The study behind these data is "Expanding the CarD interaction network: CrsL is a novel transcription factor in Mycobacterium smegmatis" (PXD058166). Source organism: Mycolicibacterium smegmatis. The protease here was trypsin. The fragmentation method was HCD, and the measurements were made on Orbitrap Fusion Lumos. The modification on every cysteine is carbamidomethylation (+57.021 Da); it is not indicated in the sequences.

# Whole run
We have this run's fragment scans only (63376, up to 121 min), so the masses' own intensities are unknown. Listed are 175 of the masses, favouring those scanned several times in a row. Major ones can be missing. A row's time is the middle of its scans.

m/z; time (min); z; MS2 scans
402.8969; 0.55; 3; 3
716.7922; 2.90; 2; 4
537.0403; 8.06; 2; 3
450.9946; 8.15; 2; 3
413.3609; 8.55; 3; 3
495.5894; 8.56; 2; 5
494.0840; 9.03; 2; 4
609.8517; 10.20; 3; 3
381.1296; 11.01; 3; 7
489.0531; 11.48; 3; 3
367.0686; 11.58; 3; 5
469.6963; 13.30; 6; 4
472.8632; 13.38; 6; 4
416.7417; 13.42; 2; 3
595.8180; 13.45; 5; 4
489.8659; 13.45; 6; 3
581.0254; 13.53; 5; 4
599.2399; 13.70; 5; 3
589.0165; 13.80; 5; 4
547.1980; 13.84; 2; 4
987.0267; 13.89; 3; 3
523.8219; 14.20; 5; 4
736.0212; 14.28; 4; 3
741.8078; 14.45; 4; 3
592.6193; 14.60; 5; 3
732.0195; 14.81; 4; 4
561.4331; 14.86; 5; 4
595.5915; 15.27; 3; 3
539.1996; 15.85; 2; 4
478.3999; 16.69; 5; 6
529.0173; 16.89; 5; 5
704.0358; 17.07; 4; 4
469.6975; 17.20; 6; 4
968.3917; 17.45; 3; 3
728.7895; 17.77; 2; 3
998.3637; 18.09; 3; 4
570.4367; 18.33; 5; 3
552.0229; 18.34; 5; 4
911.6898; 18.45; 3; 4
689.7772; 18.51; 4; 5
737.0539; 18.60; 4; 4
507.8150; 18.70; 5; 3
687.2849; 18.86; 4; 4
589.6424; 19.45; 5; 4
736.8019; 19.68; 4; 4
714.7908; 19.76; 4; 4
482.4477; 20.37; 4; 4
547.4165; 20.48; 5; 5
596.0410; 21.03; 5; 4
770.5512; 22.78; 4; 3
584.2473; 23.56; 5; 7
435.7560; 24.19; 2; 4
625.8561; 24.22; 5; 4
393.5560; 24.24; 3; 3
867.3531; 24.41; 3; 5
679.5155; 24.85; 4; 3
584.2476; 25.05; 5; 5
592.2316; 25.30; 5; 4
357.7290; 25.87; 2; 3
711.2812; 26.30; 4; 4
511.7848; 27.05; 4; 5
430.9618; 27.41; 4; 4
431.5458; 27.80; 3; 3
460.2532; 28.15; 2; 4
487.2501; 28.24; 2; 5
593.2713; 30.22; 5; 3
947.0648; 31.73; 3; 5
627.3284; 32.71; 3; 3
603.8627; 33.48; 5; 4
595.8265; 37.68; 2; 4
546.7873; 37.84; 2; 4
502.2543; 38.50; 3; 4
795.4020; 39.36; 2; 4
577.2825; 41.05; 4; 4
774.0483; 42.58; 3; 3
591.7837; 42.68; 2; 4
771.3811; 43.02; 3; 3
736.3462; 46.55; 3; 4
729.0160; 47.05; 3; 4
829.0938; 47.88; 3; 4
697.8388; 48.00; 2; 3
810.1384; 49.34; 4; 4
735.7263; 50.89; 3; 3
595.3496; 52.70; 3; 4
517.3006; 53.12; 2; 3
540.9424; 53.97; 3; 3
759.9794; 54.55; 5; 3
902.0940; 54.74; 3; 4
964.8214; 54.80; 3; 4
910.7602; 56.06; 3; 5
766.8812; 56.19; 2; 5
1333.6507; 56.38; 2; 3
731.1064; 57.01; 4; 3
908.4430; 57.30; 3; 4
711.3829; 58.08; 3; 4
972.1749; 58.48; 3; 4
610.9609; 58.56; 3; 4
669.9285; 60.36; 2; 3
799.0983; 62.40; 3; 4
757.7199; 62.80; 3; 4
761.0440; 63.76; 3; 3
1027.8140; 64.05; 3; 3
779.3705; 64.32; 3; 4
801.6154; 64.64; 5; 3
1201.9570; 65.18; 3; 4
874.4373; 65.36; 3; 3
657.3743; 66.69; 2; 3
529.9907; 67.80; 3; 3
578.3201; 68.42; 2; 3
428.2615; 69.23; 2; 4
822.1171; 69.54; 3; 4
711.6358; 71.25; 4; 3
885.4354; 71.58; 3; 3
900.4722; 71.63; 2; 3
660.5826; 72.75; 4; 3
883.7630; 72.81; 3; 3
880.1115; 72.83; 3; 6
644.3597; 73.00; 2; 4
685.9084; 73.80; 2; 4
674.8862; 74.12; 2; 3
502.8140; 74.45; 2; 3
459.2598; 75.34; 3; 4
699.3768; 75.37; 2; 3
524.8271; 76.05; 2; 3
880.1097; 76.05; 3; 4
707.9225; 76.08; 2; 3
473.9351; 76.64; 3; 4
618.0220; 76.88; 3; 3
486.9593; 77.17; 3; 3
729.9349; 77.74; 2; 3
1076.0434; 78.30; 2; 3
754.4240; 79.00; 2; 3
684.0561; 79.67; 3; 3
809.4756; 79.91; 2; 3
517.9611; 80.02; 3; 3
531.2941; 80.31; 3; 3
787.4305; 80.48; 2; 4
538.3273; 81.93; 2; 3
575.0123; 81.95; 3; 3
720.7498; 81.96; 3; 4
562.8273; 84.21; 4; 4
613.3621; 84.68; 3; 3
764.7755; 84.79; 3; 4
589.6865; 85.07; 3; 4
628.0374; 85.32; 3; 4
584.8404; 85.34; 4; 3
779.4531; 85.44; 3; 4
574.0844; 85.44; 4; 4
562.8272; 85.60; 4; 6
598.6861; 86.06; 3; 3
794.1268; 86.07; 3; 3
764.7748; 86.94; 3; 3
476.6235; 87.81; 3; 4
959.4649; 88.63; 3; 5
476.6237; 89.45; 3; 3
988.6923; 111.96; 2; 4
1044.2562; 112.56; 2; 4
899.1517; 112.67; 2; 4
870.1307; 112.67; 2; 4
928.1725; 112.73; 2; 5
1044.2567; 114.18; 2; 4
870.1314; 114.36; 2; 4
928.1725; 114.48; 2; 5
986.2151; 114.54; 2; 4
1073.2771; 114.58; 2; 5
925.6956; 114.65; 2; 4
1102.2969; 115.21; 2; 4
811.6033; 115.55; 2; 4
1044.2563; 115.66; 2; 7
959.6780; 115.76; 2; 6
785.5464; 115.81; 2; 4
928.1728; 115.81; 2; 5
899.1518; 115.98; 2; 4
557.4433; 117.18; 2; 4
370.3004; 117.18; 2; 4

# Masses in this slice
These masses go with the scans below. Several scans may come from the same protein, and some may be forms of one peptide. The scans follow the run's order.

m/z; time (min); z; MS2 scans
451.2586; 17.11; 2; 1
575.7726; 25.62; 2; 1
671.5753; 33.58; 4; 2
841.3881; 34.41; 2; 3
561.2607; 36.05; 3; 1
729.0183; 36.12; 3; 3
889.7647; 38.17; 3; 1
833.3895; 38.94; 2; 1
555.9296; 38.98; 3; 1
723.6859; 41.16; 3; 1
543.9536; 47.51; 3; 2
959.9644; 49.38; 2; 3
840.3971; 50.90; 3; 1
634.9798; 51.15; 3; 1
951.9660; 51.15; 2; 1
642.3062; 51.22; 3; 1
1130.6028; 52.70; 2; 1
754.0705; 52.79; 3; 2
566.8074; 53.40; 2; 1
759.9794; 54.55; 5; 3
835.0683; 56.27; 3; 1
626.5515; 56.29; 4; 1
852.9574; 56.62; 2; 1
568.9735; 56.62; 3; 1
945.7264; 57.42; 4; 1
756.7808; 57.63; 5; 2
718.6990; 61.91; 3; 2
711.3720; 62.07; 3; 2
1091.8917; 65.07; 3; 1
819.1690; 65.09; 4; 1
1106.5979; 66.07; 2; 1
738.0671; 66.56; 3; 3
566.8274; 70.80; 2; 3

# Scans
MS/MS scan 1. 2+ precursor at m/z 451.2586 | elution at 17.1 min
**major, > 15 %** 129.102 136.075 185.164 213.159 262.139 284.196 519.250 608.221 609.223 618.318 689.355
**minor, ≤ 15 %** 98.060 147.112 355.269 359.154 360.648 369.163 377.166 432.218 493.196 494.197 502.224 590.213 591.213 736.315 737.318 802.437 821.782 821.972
Match: VLAVSGAER, probability 99%
Peak identities:
a2 185.164
b2 213.159
b3 284.196
y4 432.218
y5-NH3 502.224
y5 519.250
y6 618.318
y7 689.355
y8 802.437

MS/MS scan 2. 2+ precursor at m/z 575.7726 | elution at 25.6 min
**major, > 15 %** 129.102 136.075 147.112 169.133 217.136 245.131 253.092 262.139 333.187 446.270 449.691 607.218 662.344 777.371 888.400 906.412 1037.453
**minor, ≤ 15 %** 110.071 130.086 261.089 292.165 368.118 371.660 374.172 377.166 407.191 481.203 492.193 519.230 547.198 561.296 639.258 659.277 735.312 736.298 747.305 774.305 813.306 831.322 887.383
Match: IMEDTDITGR, probability 99%
Peak identities:
a2 217.136
b2 245.131
internal-ME 261.089
y3 333.187
b3 374.172
y4 446.270
y9 2+ 519.230
y5 561.296
y6 662.344
y7 777.371
y8-H2O 888.400
y8 906.412
y9 1037.453

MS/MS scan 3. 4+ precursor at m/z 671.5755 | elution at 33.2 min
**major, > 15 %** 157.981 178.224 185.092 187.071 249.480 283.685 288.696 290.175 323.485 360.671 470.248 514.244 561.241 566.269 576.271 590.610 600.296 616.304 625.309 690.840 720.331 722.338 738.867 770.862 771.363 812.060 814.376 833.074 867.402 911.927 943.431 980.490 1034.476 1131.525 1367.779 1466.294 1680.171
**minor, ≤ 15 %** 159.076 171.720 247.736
Match: ADPSKVSIGGGSSPGGPDHLFPM[Oxidation]ETAR, probability 90%
Peak identities:
a2 159.076
b2 187.071
y6 2+ 360.671
y14 3+ 514.244
internal-PGGPDH 561.241
y6 720.331
y13 2+ 722.338
y14-CH4SO 2+ 738.867
y14 2+ 770.862
y14 2+ 13C 771.363
y15 2+ 814.376
y25 3+ 833.074
y7 867.402
y19 2+ 943.431
y8 980.490
y21-H2O 2+ 1034.476

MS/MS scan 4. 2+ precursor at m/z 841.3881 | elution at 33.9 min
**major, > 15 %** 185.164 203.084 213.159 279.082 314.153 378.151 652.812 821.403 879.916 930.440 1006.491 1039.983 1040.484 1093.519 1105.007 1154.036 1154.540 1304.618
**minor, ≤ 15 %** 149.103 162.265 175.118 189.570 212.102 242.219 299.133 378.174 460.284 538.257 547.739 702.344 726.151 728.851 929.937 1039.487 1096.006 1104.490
Match: M[Oxidation]MVPNSPGGGYDLTAR, probability 50%; or MM[Oxidation]VPNSPGGGYDLTAR, probability 40%
The fragments leave the site open.
Peak identities for the first candidate:
y1 175.118
internal-PN 212.102
b2 279.082
internal-PNS 299.133
b3-CH4SO 314.153
b3 378.151
y4 460.284
y11-H2O 2+ 538.257
y13 2+ 652.812
y14 2+ 702.344
y10 1006.491
y11 1093.519
y13 1304.618

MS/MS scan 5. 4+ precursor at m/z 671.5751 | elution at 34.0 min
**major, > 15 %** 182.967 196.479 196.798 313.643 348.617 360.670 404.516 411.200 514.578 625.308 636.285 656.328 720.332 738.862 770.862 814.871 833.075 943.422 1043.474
The same precursor as scan 3. The peaks in common include that scan's y6, y6 2+, y14 2+, y19 2+ and y25 3+.
Match: ADPSKVSIGGGSSPGGPDHLFPM[Oxidation]ETAR, probability 60%
Peak identities:
y6 2+ 360.670
y6 720.332
y14-CH4SO 2+ 738.862
y14 2+ 770.862
y25 3+ 833.075
y19 2+ 943.422
y21 2+ 1043.474

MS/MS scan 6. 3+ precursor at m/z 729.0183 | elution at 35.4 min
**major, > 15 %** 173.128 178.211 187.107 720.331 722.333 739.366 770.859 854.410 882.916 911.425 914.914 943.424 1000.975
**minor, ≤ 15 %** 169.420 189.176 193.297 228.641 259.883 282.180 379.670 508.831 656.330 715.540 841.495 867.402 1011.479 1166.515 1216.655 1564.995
Compared with scan 3, the neutral mass is about 498.24 Da lighter. Shared peaks include scan 3's y6, y7, y13 2+, y14 2+ and y19 2+.
Match: VSIGGGSSPGGPDHLFPM[Oxidation]ETAR, probability 90%
Peak identities:
b2 187.107
b3-H2O 282.180
y6-CH4SO 656.330
y6 720.331
y13 2+ 722.333
y14 2+ 770.859
y7 867.402
y18-CH4SO 2+ 882.916
y19-CH4SO 2+ 911.425
y18 2+ 914.914
y19 2+ 943.424

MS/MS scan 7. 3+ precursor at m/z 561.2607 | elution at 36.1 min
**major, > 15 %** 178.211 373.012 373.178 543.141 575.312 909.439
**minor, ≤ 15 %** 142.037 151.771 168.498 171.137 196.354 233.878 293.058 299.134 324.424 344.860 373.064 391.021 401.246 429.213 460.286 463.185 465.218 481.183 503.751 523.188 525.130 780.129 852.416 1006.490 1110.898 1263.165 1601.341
Match: MM[Oxidation]VPNSPGGGYDLTAR, probability 50%; or M[Oxidation]MVPNSPGGGYDLTAR, probability 40%
The fragments leave the site open.
Peak identities for the first candidate:
y4 460.286
y10 2+ 503.751
y5 575.312
y8 852.416
y9 909.439
y10 1006.490

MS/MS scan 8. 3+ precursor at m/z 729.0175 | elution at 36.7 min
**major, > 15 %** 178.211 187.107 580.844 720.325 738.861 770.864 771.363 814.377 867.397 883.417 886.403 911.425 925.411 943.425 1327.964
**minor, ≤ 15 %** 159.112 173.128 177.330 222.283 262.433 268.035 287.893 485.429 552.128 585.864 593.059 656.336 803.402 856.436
Same precursor as scan 6. Shared peaks include scan 6's b2, y6, y7, y14 2+ and y19 2+.
Match: VSIGGGSSPGGPDHLFPM[Oxidation]ETAR, probability 90%
Peak identities:
a2 159.112
b2 187.107
y6-CH4SO 656.336
y6 720.325
y14-CH4SO 2+ 738.861
y14 2+ 770.864
y14 2+ 13C 771.363
y7-CH4SO 803.402
y15 2+ 814.377
y7 867.397
y17 2+ 886.403
y19-CH4SO 2+ 911.425
y19 2+ 943.425

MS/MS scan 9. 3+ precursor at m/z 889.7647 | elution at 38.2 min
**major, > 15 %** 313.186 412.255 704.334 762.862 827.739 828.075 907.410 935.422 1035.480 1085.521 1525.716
Against scan 3, the neutral mass is about 16.00 Da lighter. Shifted by that mass, divided by the ion's charge: scan 3's y6 to 704.334, y14 2+ to 762.862, y19 2+ to 935.422, y25 3+ to 827.739.
Match: ADPSKVSIGGGSSPGGPDHLFPMETAR, probability 60%
Peak identities:
internal-PSK 313.186
internal-PSKV 412.255
y6 704.334
y14 2+ 762.862
y25 3+ 827.739
y25 3+ 13C 828.075
y19 2+ 935.422
y21 2+ 1035.480

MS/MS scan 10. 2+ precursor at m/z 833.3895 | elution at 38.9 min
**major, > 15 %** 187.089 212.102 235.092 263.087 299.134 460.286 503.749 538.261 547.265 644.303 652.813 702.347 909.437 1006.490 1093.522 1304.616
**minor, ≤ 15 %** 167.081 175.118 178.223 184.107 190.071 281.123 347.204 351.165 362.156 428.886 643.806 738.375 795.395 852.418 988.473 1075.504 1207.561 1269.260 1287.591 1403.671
Match: MMVPNSPGGGYDLTAR, probability 99%
Peak identities:
y1 175.118
internal-PN-CO 184.107
internal-PN 212.102
a2 235.092
b2 263.087
internal-PNS-H2O 281.123
internal-PNS 299.134
y3 347.204
b3 362.156
y4 460.286
y10 2+ 503.749
y11-H2O 2+ 538.261
y11 2+ 547.265
y13-H2O 2+ 643.806
y13-NH3 2+ 644.303
y13 2+ 652.813
y14 2+ 702.347
y6 738.375
y7 795.395
y8 852.418
y9 909.437
y10-H2O 988.473
y10 1006.490
y11-H2O 1075.504
y11 1093.522
y12 1207.561
y13-NH3 1287.591
y13 1304.616

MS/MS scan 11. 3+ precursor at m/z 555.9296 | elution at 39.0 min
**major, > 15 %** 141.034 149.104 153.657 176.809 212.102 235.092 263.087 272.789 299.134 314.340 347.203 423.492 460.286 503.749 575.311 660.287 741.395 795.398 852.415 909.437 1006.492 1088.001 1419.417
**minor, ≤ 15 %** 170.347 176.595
The same neutral mass as scan 10, in a different charge state and at about the same time. The peaks in common include that scan's b2, y3, y4, y7, y8, y9, y10 and y10 2+.
Match: MMVPNSPGGGYDLTAR, probability 99%
Peak identities:
internal-PN 212.102
a2 235.092
b2 263.087
internal-PNS 299.134
y3 347.203
y4 460.286
y10 2+ 503.749
y5 575.311
b6 660.287
y7 795.398
y8 852.415
y9 909.437
y10 1006.492

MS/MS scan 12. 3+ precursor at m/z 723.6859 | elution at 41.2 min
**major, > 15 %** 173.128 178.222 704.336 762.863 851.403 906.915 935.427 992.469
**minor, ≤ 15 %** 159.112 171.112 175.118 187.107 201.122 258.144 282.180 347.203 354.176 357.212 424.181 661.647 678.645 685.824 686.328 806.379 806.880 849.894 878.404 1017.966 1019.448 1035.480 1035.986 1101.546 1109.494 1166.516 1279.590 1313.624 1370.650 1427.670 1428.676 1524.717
Relative to scan 8, the neutral mass is about 15.99 Da lighter. The peaks in common include that scan's b2. Shifted by that mass, divided by the ion's charge: that scan's y6 to 704.336, y7 to 851.403, y14 2+ to 762.863, y15 2+ to 806.379, y17 2+ to 878.404.
Match: VSIGGGSSPGGPDHLFPMETAR, probability 99%
Peak identities:
a2 159.112
internal-IG 171.112
internal-SI-CO 173.128
y1 175.118
b2 187.107
internal-SI 201.122
internal-SIG 258.144
b3-H2O 282.180
y3 347.203
b4 357.212
internal-PGGPD 424.181
y20 3+ 661.647
y12 2+ 685.824
y6-H2O 686.328
y6 704.336
y14 2+ 762.863
y15 2+ 806.379
y15 2+ 13C 806.880
y16 2+ 849.894
y7 851.403
y17 2+ 878.404
y18 2+ 906.915
y19 2+ 935.427
y21 2+ 1035.480
y21 2+ 13C 1035.986
y9 1101.546
y11 1313.624
y12 1370.650
y13 1427.670
y13 13C 1428.676
y14 1524.717

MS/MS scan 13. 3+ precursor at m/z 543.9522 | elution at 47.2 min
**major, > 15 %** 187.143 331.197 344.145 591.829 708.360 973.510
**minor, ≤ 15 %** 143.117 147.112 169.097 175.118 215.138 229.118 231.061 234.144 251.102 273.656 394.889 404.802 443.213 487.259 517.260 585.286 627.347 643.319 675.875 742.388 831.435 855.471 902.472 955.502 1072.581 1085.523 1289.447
Match: TIDDLVAAWKADPSK, probability 99%
Peak identities:
y1 147.112
a2 187.143
b2 215.138
internal-ID 229.118
internal-DD 231.061
y2 234.144
y3 331.197
internal-IDD 344.145
internal-DDLV 443.213
y9 2+ 487.259
y5 517.260
y6-H2O 627.347
y13 2+ 708.360
y7 831.435
y8 902.472
y9-H2O 955.502
y9 973.510
y10 1072.581

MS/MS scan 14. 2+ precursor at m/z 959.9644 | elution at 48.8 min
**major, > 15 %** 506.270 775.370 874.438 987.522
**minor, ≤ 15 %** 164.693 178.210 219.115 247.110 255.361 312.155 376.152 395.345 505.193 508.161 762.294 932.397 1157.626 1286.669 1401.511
Match: M[Oxidation]VEEQEGILVPGDSPFR, probability 99%
Peak identities:
a2 219.115
b2 247.110
b3-CH4SO 312.155
b3 376.152
b4 505.193
y4 506.270
b6 762.294
y7 775.370
y8 874.438
b8 932.397
y9 987.522
y11 1157.626
y12 1286.669

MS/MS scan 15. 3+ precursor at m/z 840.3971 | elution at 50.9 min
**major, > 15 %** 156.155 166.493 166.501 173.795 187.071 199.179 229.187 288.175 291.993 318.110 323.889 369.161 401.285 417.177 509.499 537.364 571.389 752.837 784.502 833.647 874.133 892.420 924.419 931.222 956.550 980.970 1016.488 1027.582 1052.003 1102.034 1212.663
Match: DAMVAALTELHDTDEWKEAM[Oxidation]VK, probability 90%
Peak identities:
b2 187.071
b3 318.110
b4 417.177
y12 2+ 752.837
y15-CH4SO 2+ 892.420
y15 2+ 924.419
y16 2+ 980.970
y17 2+ 1016.488
y18 2+ 1052.003

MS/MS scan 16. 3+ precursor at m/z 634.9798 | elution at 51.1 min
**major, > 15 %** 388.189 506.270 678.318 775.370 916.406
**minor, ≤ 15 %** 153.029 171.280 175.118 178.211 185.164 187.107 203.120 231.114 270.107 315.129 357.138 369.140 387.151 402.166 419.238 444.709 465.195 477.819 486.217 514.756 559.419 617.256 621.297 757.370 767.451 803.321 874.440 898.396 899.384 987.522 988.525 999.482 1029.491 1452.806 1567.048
Compared with scan 14, the neutral mass is about 16.00 Da lighter. The peaks in common include that scan's y4, y7, y8 and y9. Shifted by that mass: scan 14's b2 to 231.114, b8 to 916.406.
Match: MVEEQEGILVPGDSPFR, probability 99%
Peak identities:
y1 175.118
a2 203.120
b2 231.114
internal-PGD 270.107
internal-QEG 315.129
internal-PGDS 357.138
internal-EEQ-H2O 369.140
internal-EEQ 387.151
y7 2+ 388.189
y3 419.238
internal-VEEQ 486.217
y4 506.270
b5 617.256
y5 621.297
y6 678.318
y7 775.370
b7 803.321
y8 874.440
b8-H2O 898.396
b8-NH3 899.384
b8 916.406
y9 987.522
y9 13C 988.525
b9 1029.491

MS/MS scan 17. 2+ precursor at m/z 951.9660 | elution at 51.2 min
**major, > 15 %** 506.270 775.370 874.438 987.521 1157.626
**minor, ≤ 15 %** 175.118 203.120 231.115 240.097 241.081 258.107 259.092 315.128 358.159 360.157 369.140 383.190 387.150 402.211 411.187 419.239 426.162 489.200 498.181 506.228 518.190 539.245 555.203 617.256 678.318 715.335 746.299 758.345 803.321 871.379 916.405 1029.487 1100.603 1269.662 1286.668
Same neutral mass as scan 16, in a different charge state and at about the same time. The peaks in common include that scan's b9, y1, y3, y4, y6, y7, y8 and y9.
Match: MVEEQEGILVPGDSPFR, probability 99%
Peak identities:
y1 175.118
a2 203.120
b2 231.115
internal-EQ-H2O 240.097
internal-EE-H2O 241.081
internal-EQ 258.107
internal-EE 259.092
internal-QEG 315.128
internal-VEE 358.159
b3 360.157
internal-EEQ-H2O 369.140
internal-EEQ 387.150
y3-NH3 402.211
y3 419.239
b4 489.200
y4 506.270
b5 617.256
y6 678.318
b6 746.299
y7-NH3 758.345
y7 775.370
b7 803.321
y8 874.438
b8 916.405
y9 987.521
b9 1029.487
y10 1100.603
y11 1157.626
y12 1286.668

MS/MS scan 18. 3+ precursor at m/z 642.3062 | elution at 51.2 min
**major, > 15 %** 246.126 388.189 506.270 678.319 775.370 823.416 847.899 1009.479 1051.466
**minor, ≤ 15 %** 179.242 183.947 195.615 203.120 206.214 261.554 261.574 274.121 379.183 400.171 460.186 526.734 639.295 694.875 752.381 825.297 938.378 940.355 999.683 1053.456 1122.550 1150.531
Match: MVEEQEGILVPGDSPFR and a sodium ion in place of a proton (+21.982 Da), position not fixed by the fragments, probability 40%
Peak identities:
a2 203.120
y7-H2O 2+ 379.183
y7 2+ 388.189
y4 506.270
y6 678.319
y7 775.370
b7 825.297
y15 2+ 847.899
b8 938.378
b9 1051.466
b10 1150.531

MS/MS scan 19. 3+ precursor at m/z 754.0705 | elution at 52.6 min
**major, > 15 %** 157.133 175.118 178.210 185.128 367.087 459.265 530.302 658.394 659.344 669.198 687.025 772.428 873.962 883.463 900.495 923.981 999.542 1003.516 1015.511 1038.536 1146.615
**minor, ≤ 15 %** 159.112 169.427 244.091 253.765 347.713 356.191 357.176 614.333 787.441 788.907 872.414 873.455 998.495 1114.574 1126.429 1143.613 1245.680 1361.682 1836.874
Match: KIAAGTTGLGEFVDQIEAGQVR, probability 90%
Peak identities:
internal-IA-CO 157.133
y1 175.118
internal-IA 185.128
internal-DQ 244.091
internal-AGQV 356.191
internal-DQI 357.176
y4 459.265
y5 530.302
b13-H2O 2+ 614.333
y6 659.344
y7 772.428
y8-NH3 883.463
b11 999.542
y9 1015.511
y10 1114.574
b12 1146.615
b13 1245.680

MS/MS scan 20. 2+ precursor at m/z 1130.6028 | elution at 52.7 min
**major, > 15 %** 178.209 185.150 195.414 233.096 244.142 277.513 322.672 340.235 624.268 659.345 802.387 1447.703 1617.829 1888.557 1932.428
Match: KIAAGTTGLGEFVDQIEAGQVR, probability 60%
Peak identities:
y6 659.345
y13 1447.703
y15 1617.829

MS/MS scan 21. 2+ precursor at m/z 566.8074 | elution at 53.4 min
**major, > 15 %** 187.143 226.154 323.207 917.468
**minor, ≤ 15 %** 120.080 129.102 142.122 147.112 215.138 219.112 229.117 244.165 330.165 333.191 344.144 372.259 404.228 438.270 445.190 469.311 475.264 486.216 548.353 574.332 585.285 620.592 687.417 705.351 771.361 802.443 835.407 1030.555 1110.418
Match: TIDDLVAAWK at M+1, probability 99%
Peak identities:
y1-H2O 129.102
y1 147.112
a2 187.143
b2 215.138
internal-ID 229.117
b3 330.165
y2 333.191
internal-IDD 344.144
y3 404.228
b4 445.190
y4 475.264
y5 574.332
y6 687.417
y7 802.443
y8 917.468
y9 1030.555

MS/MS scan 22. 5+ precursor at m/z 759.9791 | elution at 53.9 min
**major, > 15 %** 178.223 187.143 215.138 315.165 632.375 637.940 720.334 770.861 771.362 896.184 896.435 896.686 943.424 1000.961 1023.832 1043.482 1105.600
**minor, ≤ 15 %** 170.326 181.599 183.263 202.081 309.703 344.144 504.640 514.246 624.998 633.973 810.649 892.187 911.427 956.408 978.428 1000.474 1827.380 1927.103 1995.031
Against scan 3, the neutral mass is about 1112.59 Da heavier. The peaks in common include scan 3's y6, y14 2+, y14 3+ and y19 2+.
Match: TIDDLVAAWKADPSKVSIGGGSSPGGPDHLFPM[Oxidation]ETAR, probability 60%
Peak identities:
a2 187.143
internal-GGS 202.081
b2 215.138
internal-KAD 315.165
internal-IDD 344.144
y14 3+ 514.246
y6 720.334
y14 2+ 770.861
y14 2+ 13C 771.362
y19-CH4SO 2+ 911.427
y19 2+ 943.424
y21 2+ 1043.482

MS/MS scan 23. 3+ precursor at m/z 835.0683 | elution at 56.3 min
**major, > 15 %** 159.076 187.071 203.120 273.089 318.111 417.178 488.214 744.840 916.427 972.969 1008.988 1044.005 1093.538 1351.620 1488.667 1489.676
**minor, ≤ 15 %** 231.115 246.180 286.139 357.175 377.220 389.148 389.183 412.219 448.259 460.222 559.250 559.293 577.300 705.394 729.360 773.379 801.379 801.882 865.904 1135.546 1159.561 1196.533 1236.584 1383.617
Compared with scan 15, the neutral mass is about 15.99 Da lighter. Recurring here: scan 15's b2, b3 and b4. Moved by the same mass, divided by the ion's charge: scan 15's y12 2+ to 744.840, y15 2+ to 916.427, y16 2+ to 972.969, y18 2+ to 1044.005.
Match: DAMVAALTELHDTDEWKEAMVK, probability 99%
Peak identities:
a2 159.076
b2 187.071
internal-MV-CO 203.120
internal-MV 231.115
y2 246.180
b3 318.111
y3 377.220
a4 389.183
b4 417.178
y4 448.259
a5 460.222
b5 488.214
b6 559.250
y5-H2O 559.293
y5 577.300
y6 705.394
y19 3+ 729.360
y12 2+ 744.840
b8 773.379
y13 2+ 801.379
y13 2+ 13C 801.882
y14 2+ 865.904
y15 2+ 916.427
y16 2+ 972.969
y18 2+ 1044.005
y19 2+ 1093.538
y9 1135.546
y10 1236.584
y11 1351.620
y12 1488.667
y12 13C 1489.676

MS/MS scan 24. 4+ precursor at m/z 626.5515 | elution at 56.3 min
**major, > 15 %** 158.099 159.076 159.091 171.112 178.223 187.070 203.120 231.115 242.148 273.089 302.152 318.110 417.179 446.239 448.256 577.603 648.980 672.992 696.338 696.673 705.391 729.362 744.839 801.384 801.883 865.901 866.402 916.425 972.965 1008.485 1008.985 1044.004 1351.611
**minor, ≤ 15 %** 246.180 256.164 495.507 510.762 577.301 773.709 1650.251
The same neutral mass as scan 23, at another charge and at about the same time. Shared peaks include that scan's y11, y12 2+, y13 2+, y14 2+, y15 2+, y16 2+, y18 2+ and y19 3+.
Match: DAMVAALTELHDTDEWKEAMVK, probability 99%
Peak identities:
a2 159.076
imm(W) 159.091
internal-VA 171.112
b2 187.070
internal-MV-CO 203.120
internal-MV 231.115
internal-VAA 242.148
y2 246.180
internal-AAL 256.164
internal-AMV 302.152
b3 318.110
b4 417.179
y7 2+ 446.239
y4 448.256
y8 2+ 510.762
y5 577.301
y14 3+ 577.603
y16 3+ 648.980
y18 3+ 696.338
y18 3+ 13C 696.673
y6 705.391
y19 3+ 729.362
y12 2+ 744.839
y13 2+ 801.384
y13 2+ 13C 801.883
y14 2+ 865.901
y14 2+ 13C 866.402
y15 2+ 916.425
y16 2+ 972.965
y17 2+ 1008.485
y17 2+ 13C 1008.985
y18 2+ 1044.004
y11 1351.611

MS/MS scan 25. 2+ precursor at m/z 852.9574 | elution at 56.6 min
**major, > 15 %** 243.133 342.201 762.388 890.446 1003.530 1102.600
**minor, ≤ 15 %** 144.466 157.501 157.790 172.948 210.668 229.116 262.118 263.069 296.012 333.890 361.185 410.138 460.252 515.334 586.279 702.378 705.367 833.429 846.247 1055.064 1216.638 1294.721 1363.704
Match: IEVFNVIGAGGTVAMAR, probability 99%
Peak identities:
internal-EV 229.116
b2 243.133
internal-FN 262.118
b3 342.201
internal-VFN 361.185
internal-VFNV 460.252
b5-NH3 586.279
b6 702.378
y7 705.367
y8 762.388
y9 833.429
y10 890.446
y11 1003.530
y12 1102.600
y13 1216.638
y14 1363.704

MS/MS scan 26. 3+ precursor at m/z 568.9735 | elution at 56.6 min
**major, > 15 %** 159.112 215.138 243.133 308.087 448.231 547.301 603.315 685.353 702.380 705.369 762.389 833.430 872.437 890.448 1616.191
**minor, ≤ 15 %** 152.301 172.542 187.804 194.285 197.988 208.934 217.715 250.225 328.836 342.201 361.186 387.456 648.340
Same neutral mass as scan 25, in a different charge state and at about the same time. Shared peaks include scan 25's b2, b3, b6, y7, y8, y9 and y10.
Match: IEVFNVIGAGGTVAMAR, probability 99%
Peak identities:
a2 215.138
b2 243.133
b3 342.201
internal-VFN 361.186
y4 448.231
y5 547.301
b5 603.315
b6-NH3 685.353
b6 702.380
y7 705.369
y8 762.389
y9 833.430
y10-H2O 872.437
y10 890.448

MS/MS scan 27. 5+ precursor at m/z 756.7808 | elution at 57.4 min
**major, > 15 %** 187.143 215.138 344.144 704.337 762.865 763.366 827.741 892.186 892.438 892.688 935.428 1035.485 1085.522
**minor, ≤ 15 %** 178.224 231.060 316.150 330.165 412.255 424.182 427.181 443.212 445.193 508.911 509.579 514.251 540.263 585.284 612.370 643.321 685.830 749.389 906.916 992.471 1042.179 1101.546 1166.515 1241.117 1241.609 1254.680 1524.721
Relative to scan 12, the neutral mass is about 1610.83 Da heavier. Shared peaks include scan 12's y6, y9, y12 2+, y14, y14 2+, y18 2+, y19 2+ and y21 2+.
Match: TIDDLVAAWKADPSKVSIGGGSSPGGPDHLFPMETAR, probability 90%
Peak identities:
a2 187.143
b2 215.138
internal-DD 231.060
b3 330.165
internal-IDD 344.144
internal-PSKV 412.255
internal-PGGPD 424.182
b4-H2O 427.181
internal-DDLV 443.212
b4 445.193
y14 3+ 508.911
b5-H2O 540.263
internal-PSKVSI 612.370
y12 2+ 685.830
y6 704.337
y14 2+ 762.865
y14 2+ 13C 763.366
y25 3+ 827.741
y18 2+ 906.916
y19 2+ 935.428
y21 2+ 1035.485
y9 1101.546
y25 2+ 1241.117
y25 2+ 13C 1241.609
y14 1524.721

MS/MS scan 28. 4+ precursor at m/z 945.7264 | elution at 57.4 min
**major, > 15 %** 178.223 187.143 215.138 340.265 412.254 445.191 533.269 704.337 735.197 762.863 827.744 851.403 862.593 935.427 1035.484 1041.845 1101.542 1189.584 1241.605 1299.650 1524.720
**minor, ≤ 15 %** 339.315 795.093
Same neutral mass as scan 27, in a different charge state and at about the same time. The peaks in common include scan 27's b4, y6, y9, y14, y14 2+, y19 2+, y21 2+ and y25 3+.
Match: TIDDLVAAWKADPSKVSIGGGSSPGGPDHLFPMETAR, probability 90%
Peak identities:
a2 187.143
b2 215.138
internal-PSKV 412.254
b4 445.191
y6 704.337
y14 2+ 762.863
y25 3+ 827.744
y7 851.403
y19 2+ 935.427
y21 2+ 1035.484
y31 3+ 1041.845
y9 1101.542
b12 1299.650
y14 1524.720

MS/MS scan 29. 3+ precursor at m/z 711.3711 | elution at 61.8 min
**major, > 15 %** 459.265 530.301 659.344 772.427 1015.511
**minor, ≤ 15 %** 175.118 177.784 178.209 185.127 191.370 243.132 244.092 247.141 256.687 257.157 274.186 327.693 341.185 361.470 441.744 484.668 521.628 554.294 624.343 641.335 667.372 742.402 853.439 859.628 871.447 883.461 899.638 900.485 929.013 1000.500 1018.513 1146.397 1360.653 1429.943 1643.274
Against scan 19, the neutral mass is about 128.10 Da lighter. Recurring here: scan 19's y1, y4, y5, y6, y7 and y9. Shifted by that mass: that scan's b11 to 871.447 (b10 here), b12 to 1018.513 (b11 here).
Match: IAAGTTGLGEFVDQIEAGQVR, probability 99%
Peak identities:
y1 175.118
b2 185.127
internal-IE 243.132
internal-DQ 244.092
internal-FV 247.141
y2-NH3 257.157
y2 274.186
y8-H2O 2+ 441.744
y4 459.265
y5 530.301
b7-H2O 554.294
y6-H2O 641.335
y6 659.344
b8-H2O 667.372
b9 742.402
y7 772.427
b10-H2O 853.439
b10 871.447
y8-NH3 883.461
y8 900.485
b11-H2O 1000.500
y9 1015.511
b11 1018.513

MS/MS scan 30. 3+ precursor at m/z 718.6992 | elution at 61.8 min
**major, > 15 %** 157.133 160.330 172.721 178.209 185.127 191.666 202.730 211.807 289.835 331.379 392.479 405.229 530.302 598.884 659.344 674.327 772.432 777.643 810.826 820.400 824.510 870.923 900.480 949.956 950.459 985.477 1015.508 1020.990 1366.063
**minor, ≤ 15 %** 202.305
Relative to scan 29, the neutral mass is about 21.98 Da heavier. Shared peaks include that scan's b2, y5, y6, y7, y8 and y9.
Match: IAAGTTGLGEFVDQIEAGQVR with a sodium ion in place of a proton (+21.982 Da) (unlocalised), probability 90%
Peak identities:
a2 157.133
b2 185.127
y5 530.302
y6 659.344
y7 772.432
y15 2+ 820.400
y16 2+ 870.923
y8 900.480
y18 2+ 949.956
y18 2+ 13C 950.459
y19 2+ 985.477
y9 1015.508
y20 2+ 1020.990

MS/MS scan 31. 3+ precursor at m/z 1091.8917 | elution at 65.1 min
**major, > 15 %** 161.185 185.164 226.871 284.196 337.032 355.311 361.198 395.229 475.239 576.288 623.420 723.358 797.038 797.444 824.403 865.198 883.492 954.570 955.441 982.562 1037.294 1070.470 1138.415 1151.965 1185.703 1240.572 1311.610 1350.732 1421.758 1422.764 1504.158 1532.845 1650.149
Match: VLAVSGAERVPGVDAPTLTEAGIDMTFTNWR, probability 90%
Peak identities:
a2 185.164
b3 284.196
y2 361.198
y3 475.239
y4 576.288
y5 723.358
y6 824.403
b9 883.492
a10 954.570
y7 955.441
b10 982.562
y8 1070.470
y10 1240.572
y11 1311.610
b14 1350.732
b15 1421.758
b15 13C 1422.764

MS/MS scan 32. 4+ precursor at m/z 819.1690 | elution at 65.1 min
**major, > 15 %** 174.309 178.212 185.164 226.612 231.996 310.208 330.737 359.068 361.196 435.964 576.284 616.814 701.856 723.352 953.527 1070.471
Same neutral mass as scan 31, in a different charge state and at about the same time. Recurring here: that scan's y2, y4, y5 and y8.
Match: VLAVSGAERVPGVDAPTLTEAGIDMTFTNWR, probability 60%
Peak identities:
a2 185.164
y2 361.196
y4 576.284
y5 723.352
y8 1070.471

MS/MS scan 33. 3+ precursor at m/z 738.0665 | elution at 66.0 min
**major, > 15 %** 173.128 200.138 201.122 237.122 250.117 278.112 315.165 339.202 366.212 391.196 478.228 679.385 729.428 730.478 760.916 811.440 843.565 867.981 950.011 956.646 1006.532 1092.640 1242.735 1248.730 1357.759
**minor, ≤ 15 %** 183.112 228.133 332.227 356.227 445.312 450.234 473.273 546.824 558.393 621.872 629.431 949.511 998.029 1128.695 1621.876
Match: TVNYITYDGGGDLLTALLGKK, probability 99%
Peak identities:
a2 173.128
b2-H2O 183.112
b2 201.122
internal-NY-CO 250.117
internal-NY 278.112
b3 315.165
y3 332.227
internal-NYI 391.196
y4 445.312
a4 450.234
b4 478.228
y5 558.393
y13 2+ 621.872
y6 629.431
y14 2+ 679.385
y7 730.478
y15 2+ 760.916
y16 2+ 811.440
y8 843.565
y17 2+ 867.981
y18 2+ 949.511
y18 2+ 13C 950.011
y9 956.646
y19-NH3 2+ 998.029
y19 2+ 1006.532
y11 1128.695
y13 1242.735
y14 1357.759
y16 1621.876

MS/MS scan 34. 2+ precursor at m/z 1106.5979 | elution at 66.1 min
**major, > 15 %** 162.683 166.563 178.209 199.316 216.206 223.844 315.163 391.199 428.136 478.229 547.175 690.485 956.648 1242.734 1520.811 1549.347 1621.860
Same neutral mass as scan 33, in a different charge state and at about the same time. The peaks in common include scan 33's b3, b4, y9, y13 and y16.
Match: TVNYITYDGGGDLLTALLGKK, probability 90%
Peak identities:
b3 315.163
b4 478.229
y9 956.648
y13 1242.734
y15 1520.811
y16 1621.860

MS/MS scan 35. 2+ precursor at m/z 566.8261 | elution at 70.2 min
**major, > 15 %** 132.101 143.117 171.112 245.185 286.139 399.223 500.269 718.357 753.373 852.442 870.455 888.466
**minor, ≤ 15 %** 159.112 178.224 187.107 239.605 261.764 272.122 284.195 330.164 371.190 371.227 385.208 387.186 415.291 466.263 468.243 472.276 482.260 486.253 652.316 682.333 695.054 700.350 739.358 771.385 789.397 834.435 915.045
Match: VSTTLTDLGLL, probability 90%
Peak identities:
y1 132.101
a2 159.112
b2 187.107
y2 245.185
y3-H2O 284.195
internal-DLG 286.139
internal-LTD 330.164
b4-H2O 371.190
internal-TDLG 387.186
internal-DLGL 399.223
y4 415.291
b7-H2O 700.350
b7 718.357
b9-H2O 870.455
b9 888.466

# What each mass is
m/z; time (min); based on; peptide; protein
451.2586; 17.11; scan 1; VLAVSGAER; Secreted protein (A0QZZ9)
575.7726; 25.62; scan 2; IMEDTDITGR; Secreted protein (A0QZZ9)
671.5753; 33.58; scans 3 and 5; ADPSKVSIGGGSSPGGPDHLFPM[Oxidation]ETAR; Secreted protein (A0QZZ9)
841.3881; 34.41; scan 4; M[Oxidation]MVPNSPGGGYDLTAR (site uncertain); Secreted protein (A0QZZ9)
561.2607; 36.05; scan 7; MM[Oxidation]VPNSPGGGYDLTAR (site uncertain); Secreted protein (A0QZZ9)
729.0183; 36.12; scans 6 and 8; VSIGGGSSPGGPDHLFPM[Oxidation]ETAR; Secreted protein (A0QZZ9)
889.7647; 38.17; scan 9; ADPSKVSIGGGSSPGGPDHLFPMETAR (uncertain); Secreted protein (A0QZZ9), if the peptide is right
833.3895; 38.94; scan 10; MMVPNSPGGGYDLTAR; Secreted protein (A0QZZ9)
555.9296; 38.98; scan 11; MMVPNSPGGGYDLTAR; Secreted protein (A0QZZ9)
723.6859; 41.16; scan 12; VSIGGGSSPGGPDHLFPMETAR; Secreted protein (A0QZZ9)
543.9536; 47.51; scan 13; TIDDLVAAWKADPSK; Secreted protein (A0QZZ9)
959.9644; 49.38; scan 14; M[Oxidation]VEEQEGILVPGDSPFR; Secreted protein (A0QZZ9)
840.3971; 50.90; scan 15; DAMVAALTELHDTDEWKEAM[Oxidation]VK; Secreted protein (A0QZZ9)
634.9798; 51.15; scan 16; MVEEQEGILVPGDSPFR; Secreted protein (A0QZZ9)
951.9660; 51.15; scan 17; MVEEQEGILVPGDSPFR; Secreted protein (A0QZZ9)
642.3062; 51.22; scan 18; MVEEQEGILVPGDSPFR with a sodium ion in place of a proton (+21.982 Da); the site is not settled (only a guess); Secreted protein (A0QZZ9), if the peptide is right
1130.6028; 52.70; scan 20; KIAAGTTGLGEFVDQIEAGQVR (uncertain); Secreted protein (A0QZZ9), if the peptide is right
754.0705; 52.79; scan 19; KIAAGTTGLGEFVDQIEAGQVR; Secreted protein (A0QZZ9)
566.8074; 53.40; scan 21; TIDDLVAAWK at M+1; Secreted protein (A0QZZ9)
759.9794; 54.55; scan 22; TIDDLVAAWKADPSKVSIGGGSSPGGPDHLFPM[Oxidation]ETAR (uncertain); Secreted protein (A0QZZ9), if the peptide is right
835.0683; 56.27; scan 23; DAMVAALTELHDTDEWKEAMVK; Secreted protein (A0QZZ9)
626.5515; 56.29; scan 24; DAMVAALTELHDTDEWKEAMVK; Secreted protein (A0QZZ9)
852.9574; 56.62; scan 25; IEVFNVIGAGGTVAMAR; Secreted protein (A0QZZ9)
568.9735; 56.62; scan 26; IEVFNVIGAGGTVAMAR; Secreted protein (A0QZZ9)
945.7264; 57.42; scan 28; TIDDLVAAWKADPSKVSIGGGSSPGGPDHLFPMETAR; Secreted protein (A0QZZ9)
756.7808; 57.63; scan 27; TIDDLVAAWKADPSKVSIGGGSSPGGPDHLFPMETAR; Secreted protein (A0QZZ9)
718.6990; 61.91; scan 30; IAAGTTGLGEFVDQIEAGQVR with a sodium ion in place of a proton (+21.982 Da) (unlocalised); Secreted protein (A0QZZ9)
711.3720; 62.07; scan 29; IAAGTTGLGEFVDQIEAGQVR; Secreted protein (A0QZZ9)
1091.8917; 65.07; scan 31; VLAVSGAERVPGVDAPTLTEAGIDMTFTNWR; Secreted protein (A0QZZ9)
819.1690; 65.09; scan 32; VLAVSGAERVPGVDAPTLTEAGIDMTFTNWR (uncertain); Secreted protein (A0QZZ9), if the peptide is right
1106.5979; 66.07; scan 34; TVNYITYDGGGDLLTALLGKK; Secreted protein (A0QZZ9)
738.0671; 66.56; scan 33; TVNYITYDGGGDLLTALLGKK; Secreted protein (A0QZZ9)
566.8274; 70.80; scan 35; VSTTLTDLGLL; Secreted protein (A0QZZ9)

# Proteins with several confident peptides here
- Scans 1, 2, 3, 4, 6, 7, 8, 10, 11, 12, 13, 14, 15, 16, 17, 19, 21, 23, 24, 25, 26, 27, 28, 29, 30, 31, 33, 34 and 35: 16 peptides of Secreted protein (MSMEG_4210, A0QZZ9). These scans cover residues 39-54, 59-85, 125-178, 186-258, 272-293 and 317-327 of its 327 residues. Scans 5, 9, 18, 20, 22 and 32 may belong here too.